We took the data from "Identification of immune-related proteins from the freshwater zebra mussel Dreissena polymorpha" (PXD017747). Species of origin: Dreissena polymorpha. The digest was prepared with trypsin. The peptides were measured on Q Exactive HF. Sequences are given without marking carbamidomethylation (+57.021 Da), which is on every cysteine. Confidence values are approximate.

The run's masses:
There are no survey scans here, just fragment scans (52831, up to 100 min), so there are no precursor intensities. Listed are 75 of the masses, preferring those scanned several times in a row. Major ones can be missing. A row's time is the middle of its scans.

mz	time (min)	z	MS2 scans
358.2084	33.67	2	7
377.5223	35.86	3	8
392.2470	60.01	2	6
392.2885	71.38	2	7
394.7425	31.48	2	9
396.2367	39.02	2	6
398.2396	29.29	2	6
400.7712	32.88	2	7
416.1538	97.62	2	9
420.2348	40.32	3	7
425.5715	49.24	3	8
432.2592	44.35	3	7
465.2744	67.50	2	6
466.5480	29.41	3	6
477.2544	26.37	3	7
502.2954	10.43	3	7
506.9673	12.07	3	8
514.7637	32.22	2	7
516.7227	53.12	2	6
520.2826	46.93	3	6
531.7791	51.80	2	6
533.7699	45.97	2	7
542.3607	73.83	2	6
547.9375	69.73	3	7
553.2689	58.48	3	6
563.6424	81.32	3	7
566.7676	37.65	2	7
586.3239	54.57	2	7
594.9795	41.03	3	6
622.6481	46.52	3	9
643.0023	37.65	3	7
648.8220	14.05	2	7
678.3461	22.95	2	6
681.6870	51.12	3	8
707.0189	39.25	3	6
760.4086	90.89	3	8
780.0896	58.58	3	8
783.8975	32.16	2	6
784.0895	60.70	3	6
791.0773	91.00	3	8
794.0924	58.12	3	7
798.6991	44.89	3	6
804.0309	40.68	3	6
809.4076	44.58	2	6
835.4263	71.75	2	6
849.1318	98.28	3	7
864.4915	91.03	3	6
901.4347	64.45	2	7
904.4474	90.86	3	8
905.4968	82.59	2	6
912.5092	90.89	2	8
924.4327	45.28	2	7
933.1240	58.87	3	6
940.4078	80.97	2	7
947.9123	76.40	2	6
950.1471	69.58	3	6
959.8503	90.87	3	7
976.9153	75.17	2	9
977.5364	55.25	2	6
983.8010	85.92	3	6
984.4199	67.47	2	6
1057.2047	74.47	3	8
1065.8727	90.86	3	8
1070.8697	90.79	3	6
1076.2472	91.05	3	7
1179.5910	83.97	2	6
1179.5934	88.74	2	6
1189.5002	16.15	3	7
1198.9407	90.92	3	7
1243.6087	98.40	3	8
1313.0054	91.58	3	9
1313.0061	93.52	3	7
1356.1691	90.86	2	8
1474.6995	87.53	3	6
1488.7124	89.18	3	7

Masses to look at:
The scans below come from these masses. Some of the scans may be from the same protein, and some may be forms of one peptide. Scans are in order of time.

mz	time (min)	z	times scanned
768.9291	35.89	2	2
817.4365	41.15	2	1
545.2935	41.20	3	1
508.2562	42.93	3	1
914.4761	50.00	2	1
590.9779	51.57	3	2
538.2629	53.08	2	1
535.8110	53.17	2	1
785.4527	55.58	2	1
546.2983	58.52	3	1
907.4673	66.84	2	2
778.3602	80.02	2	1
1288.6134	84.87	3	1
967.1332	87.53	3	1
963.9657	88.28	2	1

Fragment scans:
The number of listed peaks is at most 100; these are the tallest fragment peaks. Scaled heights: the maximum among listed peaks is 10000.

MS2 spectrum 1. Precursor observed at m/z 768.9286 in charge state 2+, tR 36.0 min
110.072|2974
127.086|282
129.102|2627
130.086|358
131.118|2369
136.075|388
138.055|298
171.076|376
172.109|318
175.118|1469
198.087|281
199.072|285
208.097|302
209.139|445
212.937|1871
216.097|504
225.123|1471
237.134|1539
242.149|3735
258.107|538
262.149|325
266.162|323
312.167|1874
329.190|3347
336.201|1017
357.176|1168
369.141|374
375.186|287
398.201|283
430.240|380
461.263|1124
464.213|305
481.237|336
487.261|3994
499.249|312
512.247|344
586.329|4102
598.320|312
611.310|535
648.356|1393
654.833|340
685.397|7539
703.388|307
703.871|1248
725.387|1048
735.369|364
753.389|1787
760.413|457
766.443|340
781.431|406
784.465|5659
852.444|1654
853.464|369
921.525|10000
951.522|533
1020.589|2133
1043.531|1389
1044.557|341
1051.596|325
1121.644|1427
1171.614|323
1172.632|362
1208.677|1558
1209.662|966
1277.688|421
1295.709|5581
Ions assigned: y1 (175.118); y3 (329.190); y4 (430.240); y5 (487.261); y6 (586.329); y7 (685.397); y8 (784.465); y9 (921.525); y9(2+) (461.263); y10 (1020.589); y11 (1121.644); y13 (1295.709); y13(2+) (648.356); b2 (242.149); b7 (753.389); b9 (951.522); y3-17 (312.167); y13-18 (1277.688); y14-17(2+) (703.871); b2-17 (225.123); b4-18 (398.201); b5-18 (499.249); b6-18 (598.320); b7-18 (735.369); a7 (725.387); prec-17(2+) (760.413); QS-18 internal (198.087); VH-28 internal (209.139); QS internal (216.097); VH internal (237.134); VHV internal (336.201); SSTV internal (375.186); imm. H (110.072)
Leading candidate: LQSSTVHVVVGTPGR
Certainty: 0.99
From: RNA helicase (DPMN_140832, A0A9D4G8B3)

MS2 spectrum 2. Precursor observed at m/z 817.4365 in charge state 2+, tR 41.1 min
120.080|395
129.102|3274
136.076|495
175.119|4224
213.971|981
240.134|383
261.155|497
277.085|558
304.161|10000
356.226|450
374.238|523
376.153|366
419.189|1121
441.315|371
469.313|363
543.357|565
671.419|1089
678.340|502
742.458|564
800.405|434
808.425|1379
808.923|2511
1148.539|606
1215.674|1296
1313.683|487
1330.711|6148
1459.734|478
Ions assigned: y1 (175.119); y2 (304.161); y3 (419.189); b4 (356.226); b5 (469.313); b11 (1215.674); b12 (1330.711); y9-17 (1148.539); b12-17 (1313.683); a5 (441.315); prec-18(2+) (808.425); prec-17(2+) (808.923); imm. F (120.080)
Leading candidate: KGVAINFITRDDER
Certainty: 0.90
From: RNA helicase (DPMN_140832, A0A9D4G8B3)

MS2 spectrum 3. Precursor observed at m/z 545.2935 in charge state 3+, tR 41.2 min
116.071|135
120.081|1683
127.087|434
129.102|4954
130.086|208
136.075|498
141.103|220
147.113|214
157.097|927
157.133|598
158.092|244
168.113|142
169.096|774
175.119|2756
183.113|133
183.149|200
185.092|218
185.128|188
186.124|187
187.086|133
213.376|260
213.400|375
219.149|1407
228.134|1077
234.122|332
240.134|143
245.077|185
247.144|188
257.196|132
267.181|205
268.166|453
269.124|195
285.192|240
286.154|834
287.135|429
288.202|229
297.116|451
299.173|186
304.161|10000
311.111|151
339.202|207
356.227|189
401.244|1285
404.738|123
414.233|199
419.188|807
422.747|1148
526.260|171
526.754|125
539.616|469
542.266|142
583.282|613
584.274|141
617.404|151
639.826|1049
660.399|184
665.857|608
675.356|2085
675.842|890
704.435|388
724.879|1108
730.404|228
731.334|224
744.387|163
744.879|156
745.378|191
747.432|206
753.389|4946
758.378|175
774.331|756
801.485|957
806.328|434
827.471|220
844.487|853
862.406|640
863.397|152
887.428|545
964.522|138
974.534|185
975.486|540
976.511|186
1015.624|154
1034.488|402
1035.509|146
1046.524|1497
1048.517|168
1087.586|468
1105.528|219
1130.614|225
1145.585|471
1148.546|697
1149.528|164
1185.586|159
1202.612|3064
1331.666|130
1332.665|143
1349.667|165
The same neutral mass as scan 2, at another charge and at about the same time. Recurring here: that scan's b4, y1, y2 and y3.
Ions assigned: y1 (175.119); y2 (304.161); y3 (419.188); y8(2+) (526.260); y9(2+) (583.282); y10(2+) (639.826); y11 (1349.667); y12(2+) (724.879); y13(2+) (753.389); b2 (186.124); b3 (285.192); b4 (356.227); b12(2+) (665.857); y1-17 (158.092); y2-18 (286.154); y2-17 (287.135); y6-17 (774.331); y7-17 (887.428); y8-17 (1034.488); y9-17 (1148.546); y11-18 (1331.666); y11-17 (1332.665); y13-18(2+) (744.387); y13-17(2+) (744.879); b2-18 (168.113); b2-17 (169.096); b3-18 (267.181); b3-17 (268.166); b4-17 (339.202); a3 (257.196); prec-17(3+) (539.616); GV-28 internal (129.102); GV internal (157.097); AI-28 internal (157.133); AI internal (185.128); IN internal (228.134); DE internal (245.077); AIN internal (299.173); imm. F (120.081); y13-17(2+)+i (745.378)
Leading candidate: KGVAINFITRDDER
Certainty: 0.99
From: RNA helicase (DPMN_140832, A0A9D4G8B3)

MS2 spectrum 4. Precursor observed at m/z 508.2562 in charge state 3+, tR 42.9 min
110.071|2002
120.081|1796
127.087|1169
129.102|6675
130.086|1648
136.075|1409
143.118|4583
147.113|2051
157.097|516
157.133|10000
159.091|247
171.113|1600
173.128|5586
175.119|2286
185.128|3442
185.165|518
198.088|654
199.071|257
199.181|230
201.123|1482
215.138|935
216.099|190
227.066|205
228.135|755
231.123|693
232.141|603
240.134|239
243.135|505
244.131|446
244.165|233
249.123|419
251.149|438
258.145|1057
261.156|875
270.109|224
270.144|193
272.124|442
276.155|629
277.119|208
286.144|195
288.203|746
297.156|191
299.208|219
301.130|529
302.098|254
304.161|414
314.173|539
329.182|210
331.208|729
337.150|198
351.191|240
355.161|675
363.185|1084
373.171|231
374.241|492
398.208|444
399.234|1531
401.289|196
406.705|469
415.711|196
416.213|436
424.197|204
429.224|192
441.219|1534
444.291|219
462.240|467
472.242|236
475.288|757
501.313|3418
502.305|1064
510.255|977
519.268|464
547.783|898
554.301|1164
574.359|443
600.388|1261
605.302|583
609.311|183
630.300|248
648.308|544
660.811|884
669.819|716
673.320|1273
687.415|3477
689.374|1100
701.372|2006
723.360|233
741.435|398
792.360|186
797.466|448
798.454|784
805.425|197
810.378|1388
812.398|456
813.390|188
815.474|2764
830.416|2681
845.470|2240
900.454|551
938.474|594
Ions assigned: y1 (147.113); y2 (276.155); y3 (363.185); y4 (510.255); y5 (673.320); y6 (810.378); y7 (938.474); y8(2+) (519.268); y9(2+) (547.783); y10(2+) (605.302); y11(2+) (669.819); b2 (185.128); b3 (314.173); y1-18 (129.102); y1-17 (130.086); y2-18 (258.145); y6-18 (792.360); y11-18(2+) (660.811); a2 (157.133); DGV internal (272.124); EDG internal (302.098); KHY internal (429.224); imm. H (110.071); imm. F (120.081); imm. Y (136.075)
Leading candidate: ALEDGVKHYFSEK
Certainty: 0.99
From: Tetraspanin (DPMN_049050, A0A9D4K2K8)
Another precursor seems to contribute: ALEFLHER, charge 2, m/z 507.77; its peaks: y1 (175.119); y2 (304.161); y3 (441.219); y4 (554.301); y5 (701.372); y6 (830.416)

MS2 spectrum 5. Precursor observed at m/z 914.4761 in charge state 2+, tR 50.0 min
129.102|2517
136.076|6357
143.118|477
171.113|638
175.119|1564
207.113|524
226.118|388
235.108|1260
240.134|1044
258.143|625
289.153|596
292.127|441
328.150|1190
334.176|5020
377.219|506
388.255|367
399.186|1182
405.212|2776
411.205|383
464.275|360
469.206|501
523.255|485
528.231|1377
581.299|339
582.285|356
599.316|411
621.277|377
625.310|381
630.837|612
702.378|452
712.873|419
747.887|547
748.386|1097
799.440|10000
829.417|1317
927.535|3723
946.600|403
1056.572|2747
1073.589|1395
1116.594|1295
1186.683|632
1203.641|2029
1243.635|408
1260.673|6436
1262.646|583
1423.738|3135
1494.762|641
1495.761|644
Ions assigned: -
Leading candidate: unassigned

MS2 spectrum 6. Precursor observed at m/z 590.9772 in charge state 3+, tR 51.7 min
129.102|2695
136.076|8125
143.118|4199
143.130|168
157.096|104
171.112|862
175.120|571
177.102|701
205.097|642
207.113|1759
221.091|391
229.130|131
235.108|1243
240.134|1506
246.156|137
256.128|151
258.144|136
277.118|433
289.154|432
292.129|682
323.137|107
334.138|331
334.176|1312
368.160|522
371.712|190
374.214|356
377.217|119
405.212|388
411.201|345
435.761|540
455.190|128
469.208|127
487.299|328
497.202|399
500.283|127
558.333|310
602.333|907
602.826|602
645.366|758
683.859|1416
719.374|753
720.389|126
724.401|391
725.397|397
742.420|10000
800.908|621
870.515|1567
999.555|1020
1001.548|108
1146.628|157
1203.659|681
Ions assigned: y1 (175.120); y2 (246.156); y3 (374.214); y4 (487.299); y5 (558.333); y6 (645.366); y7 (742.420); y7(2+) (371.712); y8 (870.515); y8(2+) (435.761); y9 (999.555); y9(2+) (500.283); y10 (1146.628); y11(2+) (602.333); y12(2+) (683.859); y13(2+) (719.374); y14(2+) (800.908); b2 (171.112); b3 (334.176); b4 (405.212); y2-17 (229.130); y7-17 (725.397); a2 (143.118); a4 (377.217); GF-28 internal (177.102); GF internal (205.097); YA-28 internal (207.113); YG internal (221.091); YA internal (235.108); EK-18 internal (240.134); PSA internal (256.128); EK internal (258.144); FE internal (277.118); AYG internal (292.129); GFE internal (334.138); YGF internal (368.160); YAYG internal (455.190); YGFE internal (497.202); imm. Y (136.076)
Leading candidate: GIYAYGFEKPSAIQAR
Certainty: 0.99
From: RNA helicase (DPMN_140832, A0A9D4G8B3)

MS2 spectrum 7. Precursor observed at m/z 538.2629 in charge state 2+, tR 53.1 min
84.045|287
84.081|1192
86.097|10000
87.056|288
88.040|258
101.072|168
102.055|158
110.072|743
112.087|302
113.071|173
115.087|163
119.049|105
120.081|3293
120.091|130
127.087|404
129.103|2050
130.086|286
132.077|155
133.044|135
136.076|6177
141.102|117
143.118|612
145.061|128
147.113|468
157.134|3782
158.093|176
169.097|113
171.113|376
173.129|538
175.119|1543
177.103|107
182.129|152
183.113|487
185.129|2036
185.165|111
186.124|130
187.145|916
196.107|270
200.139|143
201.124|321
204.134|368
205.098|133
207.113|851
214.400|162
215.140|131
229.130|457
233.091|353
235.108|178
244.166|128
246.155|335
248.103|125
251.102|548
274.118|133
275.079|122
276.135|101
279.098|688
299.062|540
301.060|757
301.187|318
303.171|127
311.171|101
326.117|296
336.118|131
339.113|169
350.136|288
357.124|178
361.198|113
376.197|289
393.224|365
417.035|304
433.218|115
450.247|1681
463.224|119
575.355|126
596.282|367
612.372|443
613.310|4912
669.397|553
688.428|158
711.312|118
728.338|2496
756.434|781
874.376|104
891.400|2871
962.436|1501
Ions assigned: y1 (175.119); y2 (246.155); y3 (393.224); y4 (450.247); y5 (613.310); y6 (728.338); y7 (891.400); y8 (962.436); b2 (185.129); b4 (463.224); y1-17 (158.093); y2-17 (229.130); y3-17 (376.197); y4-17 (433.218); y5-17 (596.282); y6-17 (711.312); y7-17 (874.376); a2 (157.134); GF-28 internal (177.103); GF internal (205.098); AY-28 internal (207.113); AY internal (235.108); YD-28 internal (251.102); GFA internal (276.135); YD internal (279.098); DYG internal (336.118); AYD internal (350.136); imm. L/I (86.097); imm. D (88.040); imm. R-17 (112.087); imm. F (120.081); imm. Y (136.076)
Leading candidate: LAYDYGFAR
Certainty: 0.99
From: Thioredoxin domain-containing protein (DPMN_031692, A0A9D4M3L0)

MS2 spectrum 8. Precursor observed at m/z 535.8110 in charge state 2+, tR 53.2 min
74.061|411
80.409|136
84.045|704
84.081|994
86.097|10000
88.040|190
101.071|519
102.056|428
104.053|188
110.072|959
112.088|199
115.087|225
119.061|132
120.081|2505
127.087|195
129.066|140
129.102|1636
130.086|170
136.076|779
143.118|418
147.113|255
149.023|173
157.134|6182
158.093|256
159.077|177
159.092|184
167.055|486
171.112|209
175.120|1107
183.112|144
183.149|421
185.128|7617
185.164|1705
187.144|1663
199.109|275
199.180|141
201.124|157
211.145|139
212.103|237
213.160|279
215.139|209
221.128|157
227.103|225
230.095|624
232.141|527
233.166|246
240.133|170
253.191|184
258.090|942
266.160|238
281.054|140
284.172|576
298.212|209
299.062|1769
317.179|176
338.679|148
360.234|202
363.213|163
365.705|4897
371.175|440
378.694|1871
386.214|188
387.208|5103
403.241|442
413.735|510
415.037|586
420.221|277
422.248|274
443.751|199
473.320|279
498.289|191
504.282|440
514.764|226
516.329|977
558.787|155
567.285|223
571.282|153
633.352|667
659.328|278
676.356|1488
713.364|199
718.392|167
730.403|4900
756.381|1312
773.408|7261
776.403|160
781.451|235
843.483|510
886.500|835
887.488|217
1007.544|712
Ions assigned: y1 (175.120); y2 (232.141); y3 (403.241); y4 (516.329); y5 (676.356); y5(2+) (338.679); y6 (773.408); y6(2+) (387.208); y7 (886.500); y7(2+) (443.751); b2 (185.128); b3 (298.212); y1-17 (158.093); y3-17 (386.214); y5-17 (659.328); y6-17 (756.381); y6-17(2+) (378.694); a2 (157.134); LP-28 internal (183.149); LP internal (211.145); PC-28 internal (230.095); PC internal (258.090); LPC internal (371.175); imm. L/I (86.097); imm. R-17 (112.088)
Leading candidate: AILPCIK(carb)GR
Certainty: 0.90
From: RNA helicase (DPMN_140832, A0A9D4G8B3)

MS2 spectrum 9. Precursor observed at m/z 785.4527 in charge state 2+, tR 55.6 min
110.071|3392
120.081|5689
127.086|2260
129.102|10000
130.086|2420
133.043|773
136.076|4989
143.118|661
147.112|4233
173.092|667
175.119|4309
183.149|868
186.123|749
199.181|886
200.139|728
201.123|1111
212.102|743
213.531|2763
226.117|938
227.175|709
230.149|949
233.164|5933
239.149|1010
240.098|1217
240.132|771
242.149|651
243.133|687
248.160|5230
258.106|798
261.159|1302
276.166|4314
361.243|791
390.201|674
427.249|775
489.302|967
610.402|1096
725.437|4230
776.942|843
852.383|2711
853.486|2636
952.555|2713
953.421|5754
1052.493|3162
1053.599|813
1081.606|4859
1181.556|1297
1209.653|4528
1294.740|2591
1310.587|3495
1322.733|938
Ions assigned: y1 (147.112); y3 (361.243); y4 (489.302); b8 (952.555); b9 (1081.606); b10 (1209.653); y1-18 (129.102); y1-17 (130.086); a9 (1053.599); prec-17(2+) (776.942)
Leading candidate: (carb)-VLRNELALEQTLK
Certainty: 0.10
Close rivals: (carb)-VIRNELALEQLTK, probability 0.10; (carb)-VIRNELALEQTLK, probability 0.05
From: Uncharacterized protein (DPMN_135829, A0A9D4JC29), if the peptide is right

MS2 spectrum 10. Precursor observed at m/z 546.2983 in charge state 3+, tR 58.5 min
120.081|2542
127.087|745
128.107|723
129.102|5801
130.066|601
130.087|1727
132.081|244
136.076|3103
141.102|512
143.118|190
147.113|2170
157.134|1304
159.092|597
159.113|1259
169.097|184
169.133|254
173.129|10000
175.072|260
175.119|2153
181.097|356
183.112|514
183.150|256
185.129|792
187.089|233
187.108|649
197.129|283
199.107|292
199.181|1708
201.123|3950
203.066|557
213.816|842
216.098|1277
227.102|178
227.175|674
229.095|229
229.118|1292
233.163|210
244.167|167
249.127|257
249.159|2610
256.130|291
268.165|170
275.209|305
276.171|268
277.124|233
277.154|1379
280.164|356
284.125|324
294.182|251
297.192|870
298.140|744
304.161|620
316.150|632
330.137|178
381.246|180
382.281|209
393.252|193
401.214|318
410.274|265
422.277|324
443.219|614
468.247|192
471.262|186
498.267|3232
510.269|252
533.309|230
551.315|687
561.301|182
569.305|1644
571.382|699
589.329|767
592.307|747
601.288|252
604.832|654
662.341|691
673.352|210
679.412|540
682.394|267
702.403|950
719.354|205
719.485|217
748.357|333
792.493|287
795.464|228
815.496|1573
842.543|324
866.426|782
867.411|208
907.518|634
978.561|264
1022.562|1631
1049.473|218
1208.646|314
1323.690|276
Ions assigned: y1 (147.113); y2 (275.209); y3 (422.277); y4 (551.315); y5 (679.412); y6 (792.493); y7 (907.518); y8 (1022.562); y10 (1208.646); y10(2+) (604.832); y11 (1323.690); y11(2+) (662.341); b2 (201.123); y1-18 (129.102); y1-17 (130.087); y4-18 (533.309); b2-18 (183.112); a2 (173.129); IDS-18 internal (298.140); IDS internal (316.150); imm. F (120.081)
Leading candidate: SLIDSVDDLKEFKK
Certainty: 0.99
From: Thioredoxin domain-containing protein (DPMN_031692, A0A9D4M3L0)

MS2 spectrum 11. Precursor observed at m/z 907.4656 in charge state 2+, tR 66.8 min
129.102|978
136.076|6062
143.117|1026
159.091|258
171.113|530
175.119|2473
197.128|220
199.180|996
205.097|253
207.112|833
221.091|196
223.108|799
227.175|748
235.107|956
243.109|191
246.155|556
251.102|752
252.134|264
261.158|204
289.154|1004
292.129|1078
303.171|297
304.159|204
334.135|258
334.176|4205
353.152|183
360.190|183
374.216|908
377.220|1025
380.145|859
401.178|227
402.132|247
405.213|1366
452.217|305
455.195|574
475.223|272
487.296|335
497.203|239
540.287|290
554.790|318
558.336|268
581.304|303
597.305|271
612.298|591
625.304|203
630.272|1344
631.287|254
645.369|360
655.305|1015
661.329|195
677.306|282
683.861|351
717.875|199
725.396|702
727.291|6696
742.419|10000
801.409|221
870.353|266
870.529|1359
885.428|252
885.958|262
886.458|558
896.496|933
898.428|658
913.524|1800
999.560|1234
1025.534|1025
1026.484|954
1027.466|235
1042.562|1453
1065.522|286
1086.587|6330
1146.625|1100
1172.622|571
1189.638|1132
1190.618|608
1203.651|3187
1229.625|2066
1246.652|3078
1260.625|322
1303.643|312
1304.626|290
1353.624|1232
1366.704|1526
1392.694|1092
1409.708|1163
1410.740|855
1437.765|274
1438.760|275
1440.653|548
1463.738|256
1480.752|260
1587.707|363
Compared with scan 6, the neutral mass is about 43.01 Da heavier. The peaks in common include that scan's b4, y1, y2, y3, y4, y5, y6 and y7. Moved by the same mass: scan 6's y8 to 913.524, y9 to 1042.562, y10 to 1189.638.
Ions assigned: y1 (175.119); y2 (246.155); y3 (374.216); y4 (487.296); y5 (558.336); y6 (645.369); y7 (742.419); y8 (913.524); y9 (1042.562); y10 (1189.638); y11 (1246.652); y12 (1409.708); y13 (1480.752); b2 (171.113); b3 (334.176); b4 (405.213); b6 (625.304); y7-17 (725.396); y8-17 (896.496); y9-17 (1025.534); y11-17 (1229.625); y12-17 (1392.694); y13-17 (1463.738); a2 (143.117); a4 (377.220); a6 (597.305); GF internal (205.097); YA-28 internal (207.112); YG internal (221.091); YA internal (235.107); AYG internal (292.129); YAYG internal (455.195); YGFE internal (497.203); imm. Y (136.076)
Leading candidate: GIYAYGFEK(carb)PSAIQAR
Certainty: 0.90
From: RNA helicase (DPMN_140832, A0A9D4G8B3)

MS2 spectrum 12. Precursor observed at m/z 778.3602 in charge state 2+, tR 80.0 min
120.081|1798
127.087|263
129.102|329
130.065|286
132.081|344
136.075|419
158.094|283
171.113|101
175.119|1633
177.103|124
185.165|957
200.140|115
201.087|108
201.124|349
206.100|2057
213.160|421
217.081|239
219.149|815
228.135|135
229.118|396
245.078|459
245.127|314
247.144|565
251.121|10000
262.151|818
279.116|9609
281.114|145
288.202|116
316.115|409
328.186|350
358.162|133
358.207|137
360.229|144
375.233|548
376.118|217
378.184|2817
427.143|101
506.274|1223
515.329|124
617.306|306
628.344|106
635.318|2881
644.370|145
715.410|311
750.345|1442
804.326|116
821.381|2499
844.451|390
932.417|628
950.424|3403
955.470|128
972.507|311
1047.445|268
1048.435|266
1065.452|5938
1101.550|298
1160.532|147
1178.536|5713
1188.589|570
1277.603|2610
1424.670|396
Ions assigned: y1 (175.119); y2 (262.151); y3 (375.233); y4 (506.274); y5 (635.318); y6 (750.345); y7 (821.381); y8 (950.424); y9 (1065.452); y10 (1178.536); y11 (1277.603); y12 (1424.670); b2 (279.116); b3 (378.184); y1-17 (158.094); y2-17 (245.127); y3-17 (358.207); y5-18 (617.306); y8-18 (932.417); y9-18 (1047.445); y10-18 (1160.532); a2 (251.121); VL-28 internal (185.165); EA internal (201.087); LS internal (201.124); VL internal (213.160); DE-28 internal (217.081); FV-28 internal (219.149); LD internal (229.118); DE internal (245.078); FV internal (247.144); DEA internal (316.115); VLD internal (328.186); LDE internal (358.162); FVL internal (360.229); DEM internal (376.118); imm. F (120.081)
Leading candidate: MFVLDEADEMLSR
Certainty: 0.99
From: RNA helicase (DPMN_140832, A0A9D4G8B3)

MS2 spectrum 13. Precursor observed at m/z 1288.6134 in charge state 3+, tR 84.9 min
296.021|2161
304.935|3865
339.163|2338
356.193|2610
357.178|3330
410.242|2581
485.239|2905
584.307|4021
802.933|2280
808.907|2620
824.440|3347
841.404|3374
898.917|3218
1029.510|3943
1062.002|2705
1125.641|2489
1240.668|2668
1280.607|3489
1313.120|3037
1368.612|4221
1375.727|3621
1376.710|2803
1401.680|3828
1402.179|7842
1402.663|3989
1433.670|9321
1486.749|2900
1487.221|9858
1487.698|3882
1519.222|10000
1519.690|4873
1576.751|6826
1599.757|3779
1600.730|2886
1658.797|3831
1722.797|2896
Ions assigned: y13(2+) (841.404); y14(2+) (898.917); y17(2+) (1062.002); y21(2+) (1313.120); y25(2+) (1519.222); y26(2+) (1576.751); b4 (356.193); b5 (485.239); b6 (584.307); y11-18 (1402.663); y22-18(2+) (1368.612); y25-64(2+) (1487.221); b4-17 (339.163); QEV internal (357.178)
Leading candidate: GGIQEVQDGIIESNWDQVVDNFDDM(ox)N(deam)LREELLR
Certainty: 0.45
Close rivals: GGIQEVQDGIIESNWDQVVDN(deam)FDDM(ox)NLREELLR, probability 0.35
From: RNA helicase (DPMN_140832, A0A9D4G8B3), if the peptide is right

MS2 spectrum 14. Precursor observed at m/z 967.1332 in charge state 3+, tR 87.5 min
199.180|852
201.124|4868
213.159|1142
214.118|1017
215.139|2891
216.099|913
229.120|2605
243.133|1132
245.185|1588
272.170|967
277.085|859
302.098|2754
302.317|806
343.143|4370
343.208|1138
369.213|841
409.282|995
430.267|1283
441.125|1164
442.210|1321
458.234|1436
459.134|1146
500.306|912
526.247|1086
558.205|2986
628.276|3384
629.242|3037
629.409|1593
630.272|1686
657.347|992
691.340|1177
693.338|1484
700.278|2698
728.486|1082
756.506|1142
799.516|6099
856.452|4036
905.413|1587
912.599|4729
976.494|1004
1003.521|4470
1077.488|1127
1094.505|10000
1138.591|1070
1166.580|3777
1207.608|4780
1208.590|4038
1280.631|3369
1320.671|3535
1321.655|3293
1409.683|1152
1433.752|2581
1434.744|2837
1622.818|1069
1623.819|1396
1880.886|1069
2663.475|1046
Ions assigned: y2 (245.185); b2 (215.139); b7 (856.452); b8 (1003.521); b9 (1166.580); b10 (1280.631); b11(2+) (691.340); b13 (1622.818); b15 (1880.886); a9 (1138.591); b13+i (1623.819)
Leading candidate: TLRDIEQFYNTQIEEM(ox)PMNVADLI
Certainty: 0.60
Close rivals: TLRDIEQFYNTQIEEMPM(ox)NVADLI, probability 0.30
From: RNA helicase (DPMN_140832, A0A9D4G8B3)
Another precursor seems to contribute: VISSILLLGNMVFQQDR, charge 2, m/z 967.03; its peaks: b2 (213.159); b5 (500.306); y9 (1094.505); y11 (1320.671); y12 (1433.752)

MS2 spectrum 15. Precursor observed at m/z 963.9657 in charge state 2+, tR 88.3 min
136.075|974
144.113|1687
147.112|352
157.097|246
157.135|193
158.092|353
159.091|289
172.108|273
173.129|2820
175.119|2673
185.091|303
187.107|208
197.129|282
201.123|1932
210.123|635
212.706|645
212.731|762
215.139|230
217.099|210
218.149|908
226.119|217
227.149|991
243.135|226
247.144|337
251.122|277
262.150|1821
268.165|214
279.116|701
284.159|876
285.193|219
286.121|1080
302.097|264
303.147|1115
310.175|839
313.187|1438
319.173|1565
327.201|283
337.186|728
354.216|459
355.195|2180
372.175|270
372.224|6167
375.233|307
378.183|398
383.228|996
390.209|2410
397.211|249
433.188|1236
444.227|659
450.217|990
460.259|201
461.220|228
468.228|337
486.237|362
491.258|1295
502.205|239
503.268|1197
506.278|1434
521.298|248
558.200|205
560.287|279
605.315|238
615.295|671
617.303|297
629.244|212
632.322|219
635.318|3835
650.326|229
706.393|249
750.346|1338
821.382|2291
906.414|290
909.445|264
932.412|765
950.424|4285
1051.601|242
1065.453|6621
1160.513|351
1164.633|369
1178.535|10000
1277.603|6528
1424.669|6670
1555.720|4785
Relative to scan 12, the neutral mass is about 371.21 Da heavier. The peaks in common include scan 12's y5, y6, y7, y8, y9, y10, y11 and y12.
Ions assigned: y1 (175.119); y2 (262.150); y3 (375.233); y4 (506.278); y5 (635.318); y6 (750.346); y7 (821.382); y8 (950.424); y9 (1065.453); y10 (1178.535); y11 (1277.603); y12 (1424.669); y13 (1555.720); b2 (201.123); b3 (372.224); b4 (503.268); y1-17 (158.092); y5-18 (617.303); y8-18 (932.412); b3-18 (354.216); b3-17 (355.195); b4-17 (486.237); b5-18 (632.322); a2 (173.129); FV internal (247.144); MF-28 internal (251.122); MF internal (279.116); IK(carb) internal (285.193); K(carb)M internal (303.147); MFV internal (378.183); K(carb)MF internal (450.217)
Leading candidate: SIK(carb)MFVLDEADEMLSR
Certainty: 0.90
From: RNA helicase (DPMN_140832, A0A9D4G8B3)

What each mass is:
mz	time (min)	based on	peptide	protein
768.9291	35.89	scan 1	LQSSTVHVVVGTPGR	RNA helicase (A0A9D4G8B3)
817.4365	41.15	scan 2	KGVAINFITRDDER	RNA helicase (A0A9D4G8B3)
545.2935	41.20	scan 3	KGVAINFITRDDER	RNA helicase (A0A9D4G8B3)
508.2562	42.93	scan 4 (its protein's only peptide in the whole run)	ALEDGVKHYFSEK	Tetraspanin (A0A9D4K2K8) (rests on one peptide)
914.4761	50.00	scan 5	no label	-
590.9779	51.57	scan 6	GIYAYGFEKPSAIQAR	RNA helicase (A0A9D4G8B3)
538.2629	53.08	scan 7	LAYDYGFAR	Thioredoxin domain-containing protein (A0A9D4M3L0)
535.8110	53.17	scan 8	AILPCIK(carb)GR	RNA helicase (A0A9D4G8B3)
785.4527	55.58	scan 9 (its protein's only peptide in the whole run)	(carb)-VLRNELALEQTLK (only a guess)	Uncharacterized protein (A0A9D4JC29), if the peptide is right (rests on one peptide)
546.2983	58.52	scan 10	SLIDSVDDLKEFKK	Thioredoxin domain-containing protein (A0A9D4M3L0)
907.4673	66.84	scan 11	GIYAYGFEK(carb)PSAIQAR	RNA helicase (A0A9D4G8B3)
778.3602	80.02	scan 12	MFVLDEADEMLSR	RNA helicase (A0A9D4G8B3)
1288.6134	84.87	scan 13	GGIQEVQDGIIESNWDQVVDNFDDM(ox)N(deam)LREELLR (only a guess)	RNA helicase (A0A9D4G8B3), if the peptide is right
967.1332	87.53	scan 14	TLRDIEQFYNTQIEEM(ox)PMNVADLI (site uncertain)	RNA helicase (A0A9D4G8B3)
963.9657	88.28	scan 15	SIK(carb)MFVLDEADEMLSR	RNA helicase (A0A9D4G8B3)

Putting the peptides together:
- Scans 1, 2, 3, 6, 8, 11, 12, 14 and 15: 7 peptides of RNA helicase (DPMN_140832, A0A9D4G8B3). These scans cover residues 49-73, 150-164, 178-193 and 372-409 of its 409 residues. Scan 13 may belong here too.
- Scans 7 and 10: 2 peptides of Thioredoxin domain-containing protein (DPMN_031692, A0A9D4M3L0). These scans cover residues 26-39 and 608-616 of its 759 residues.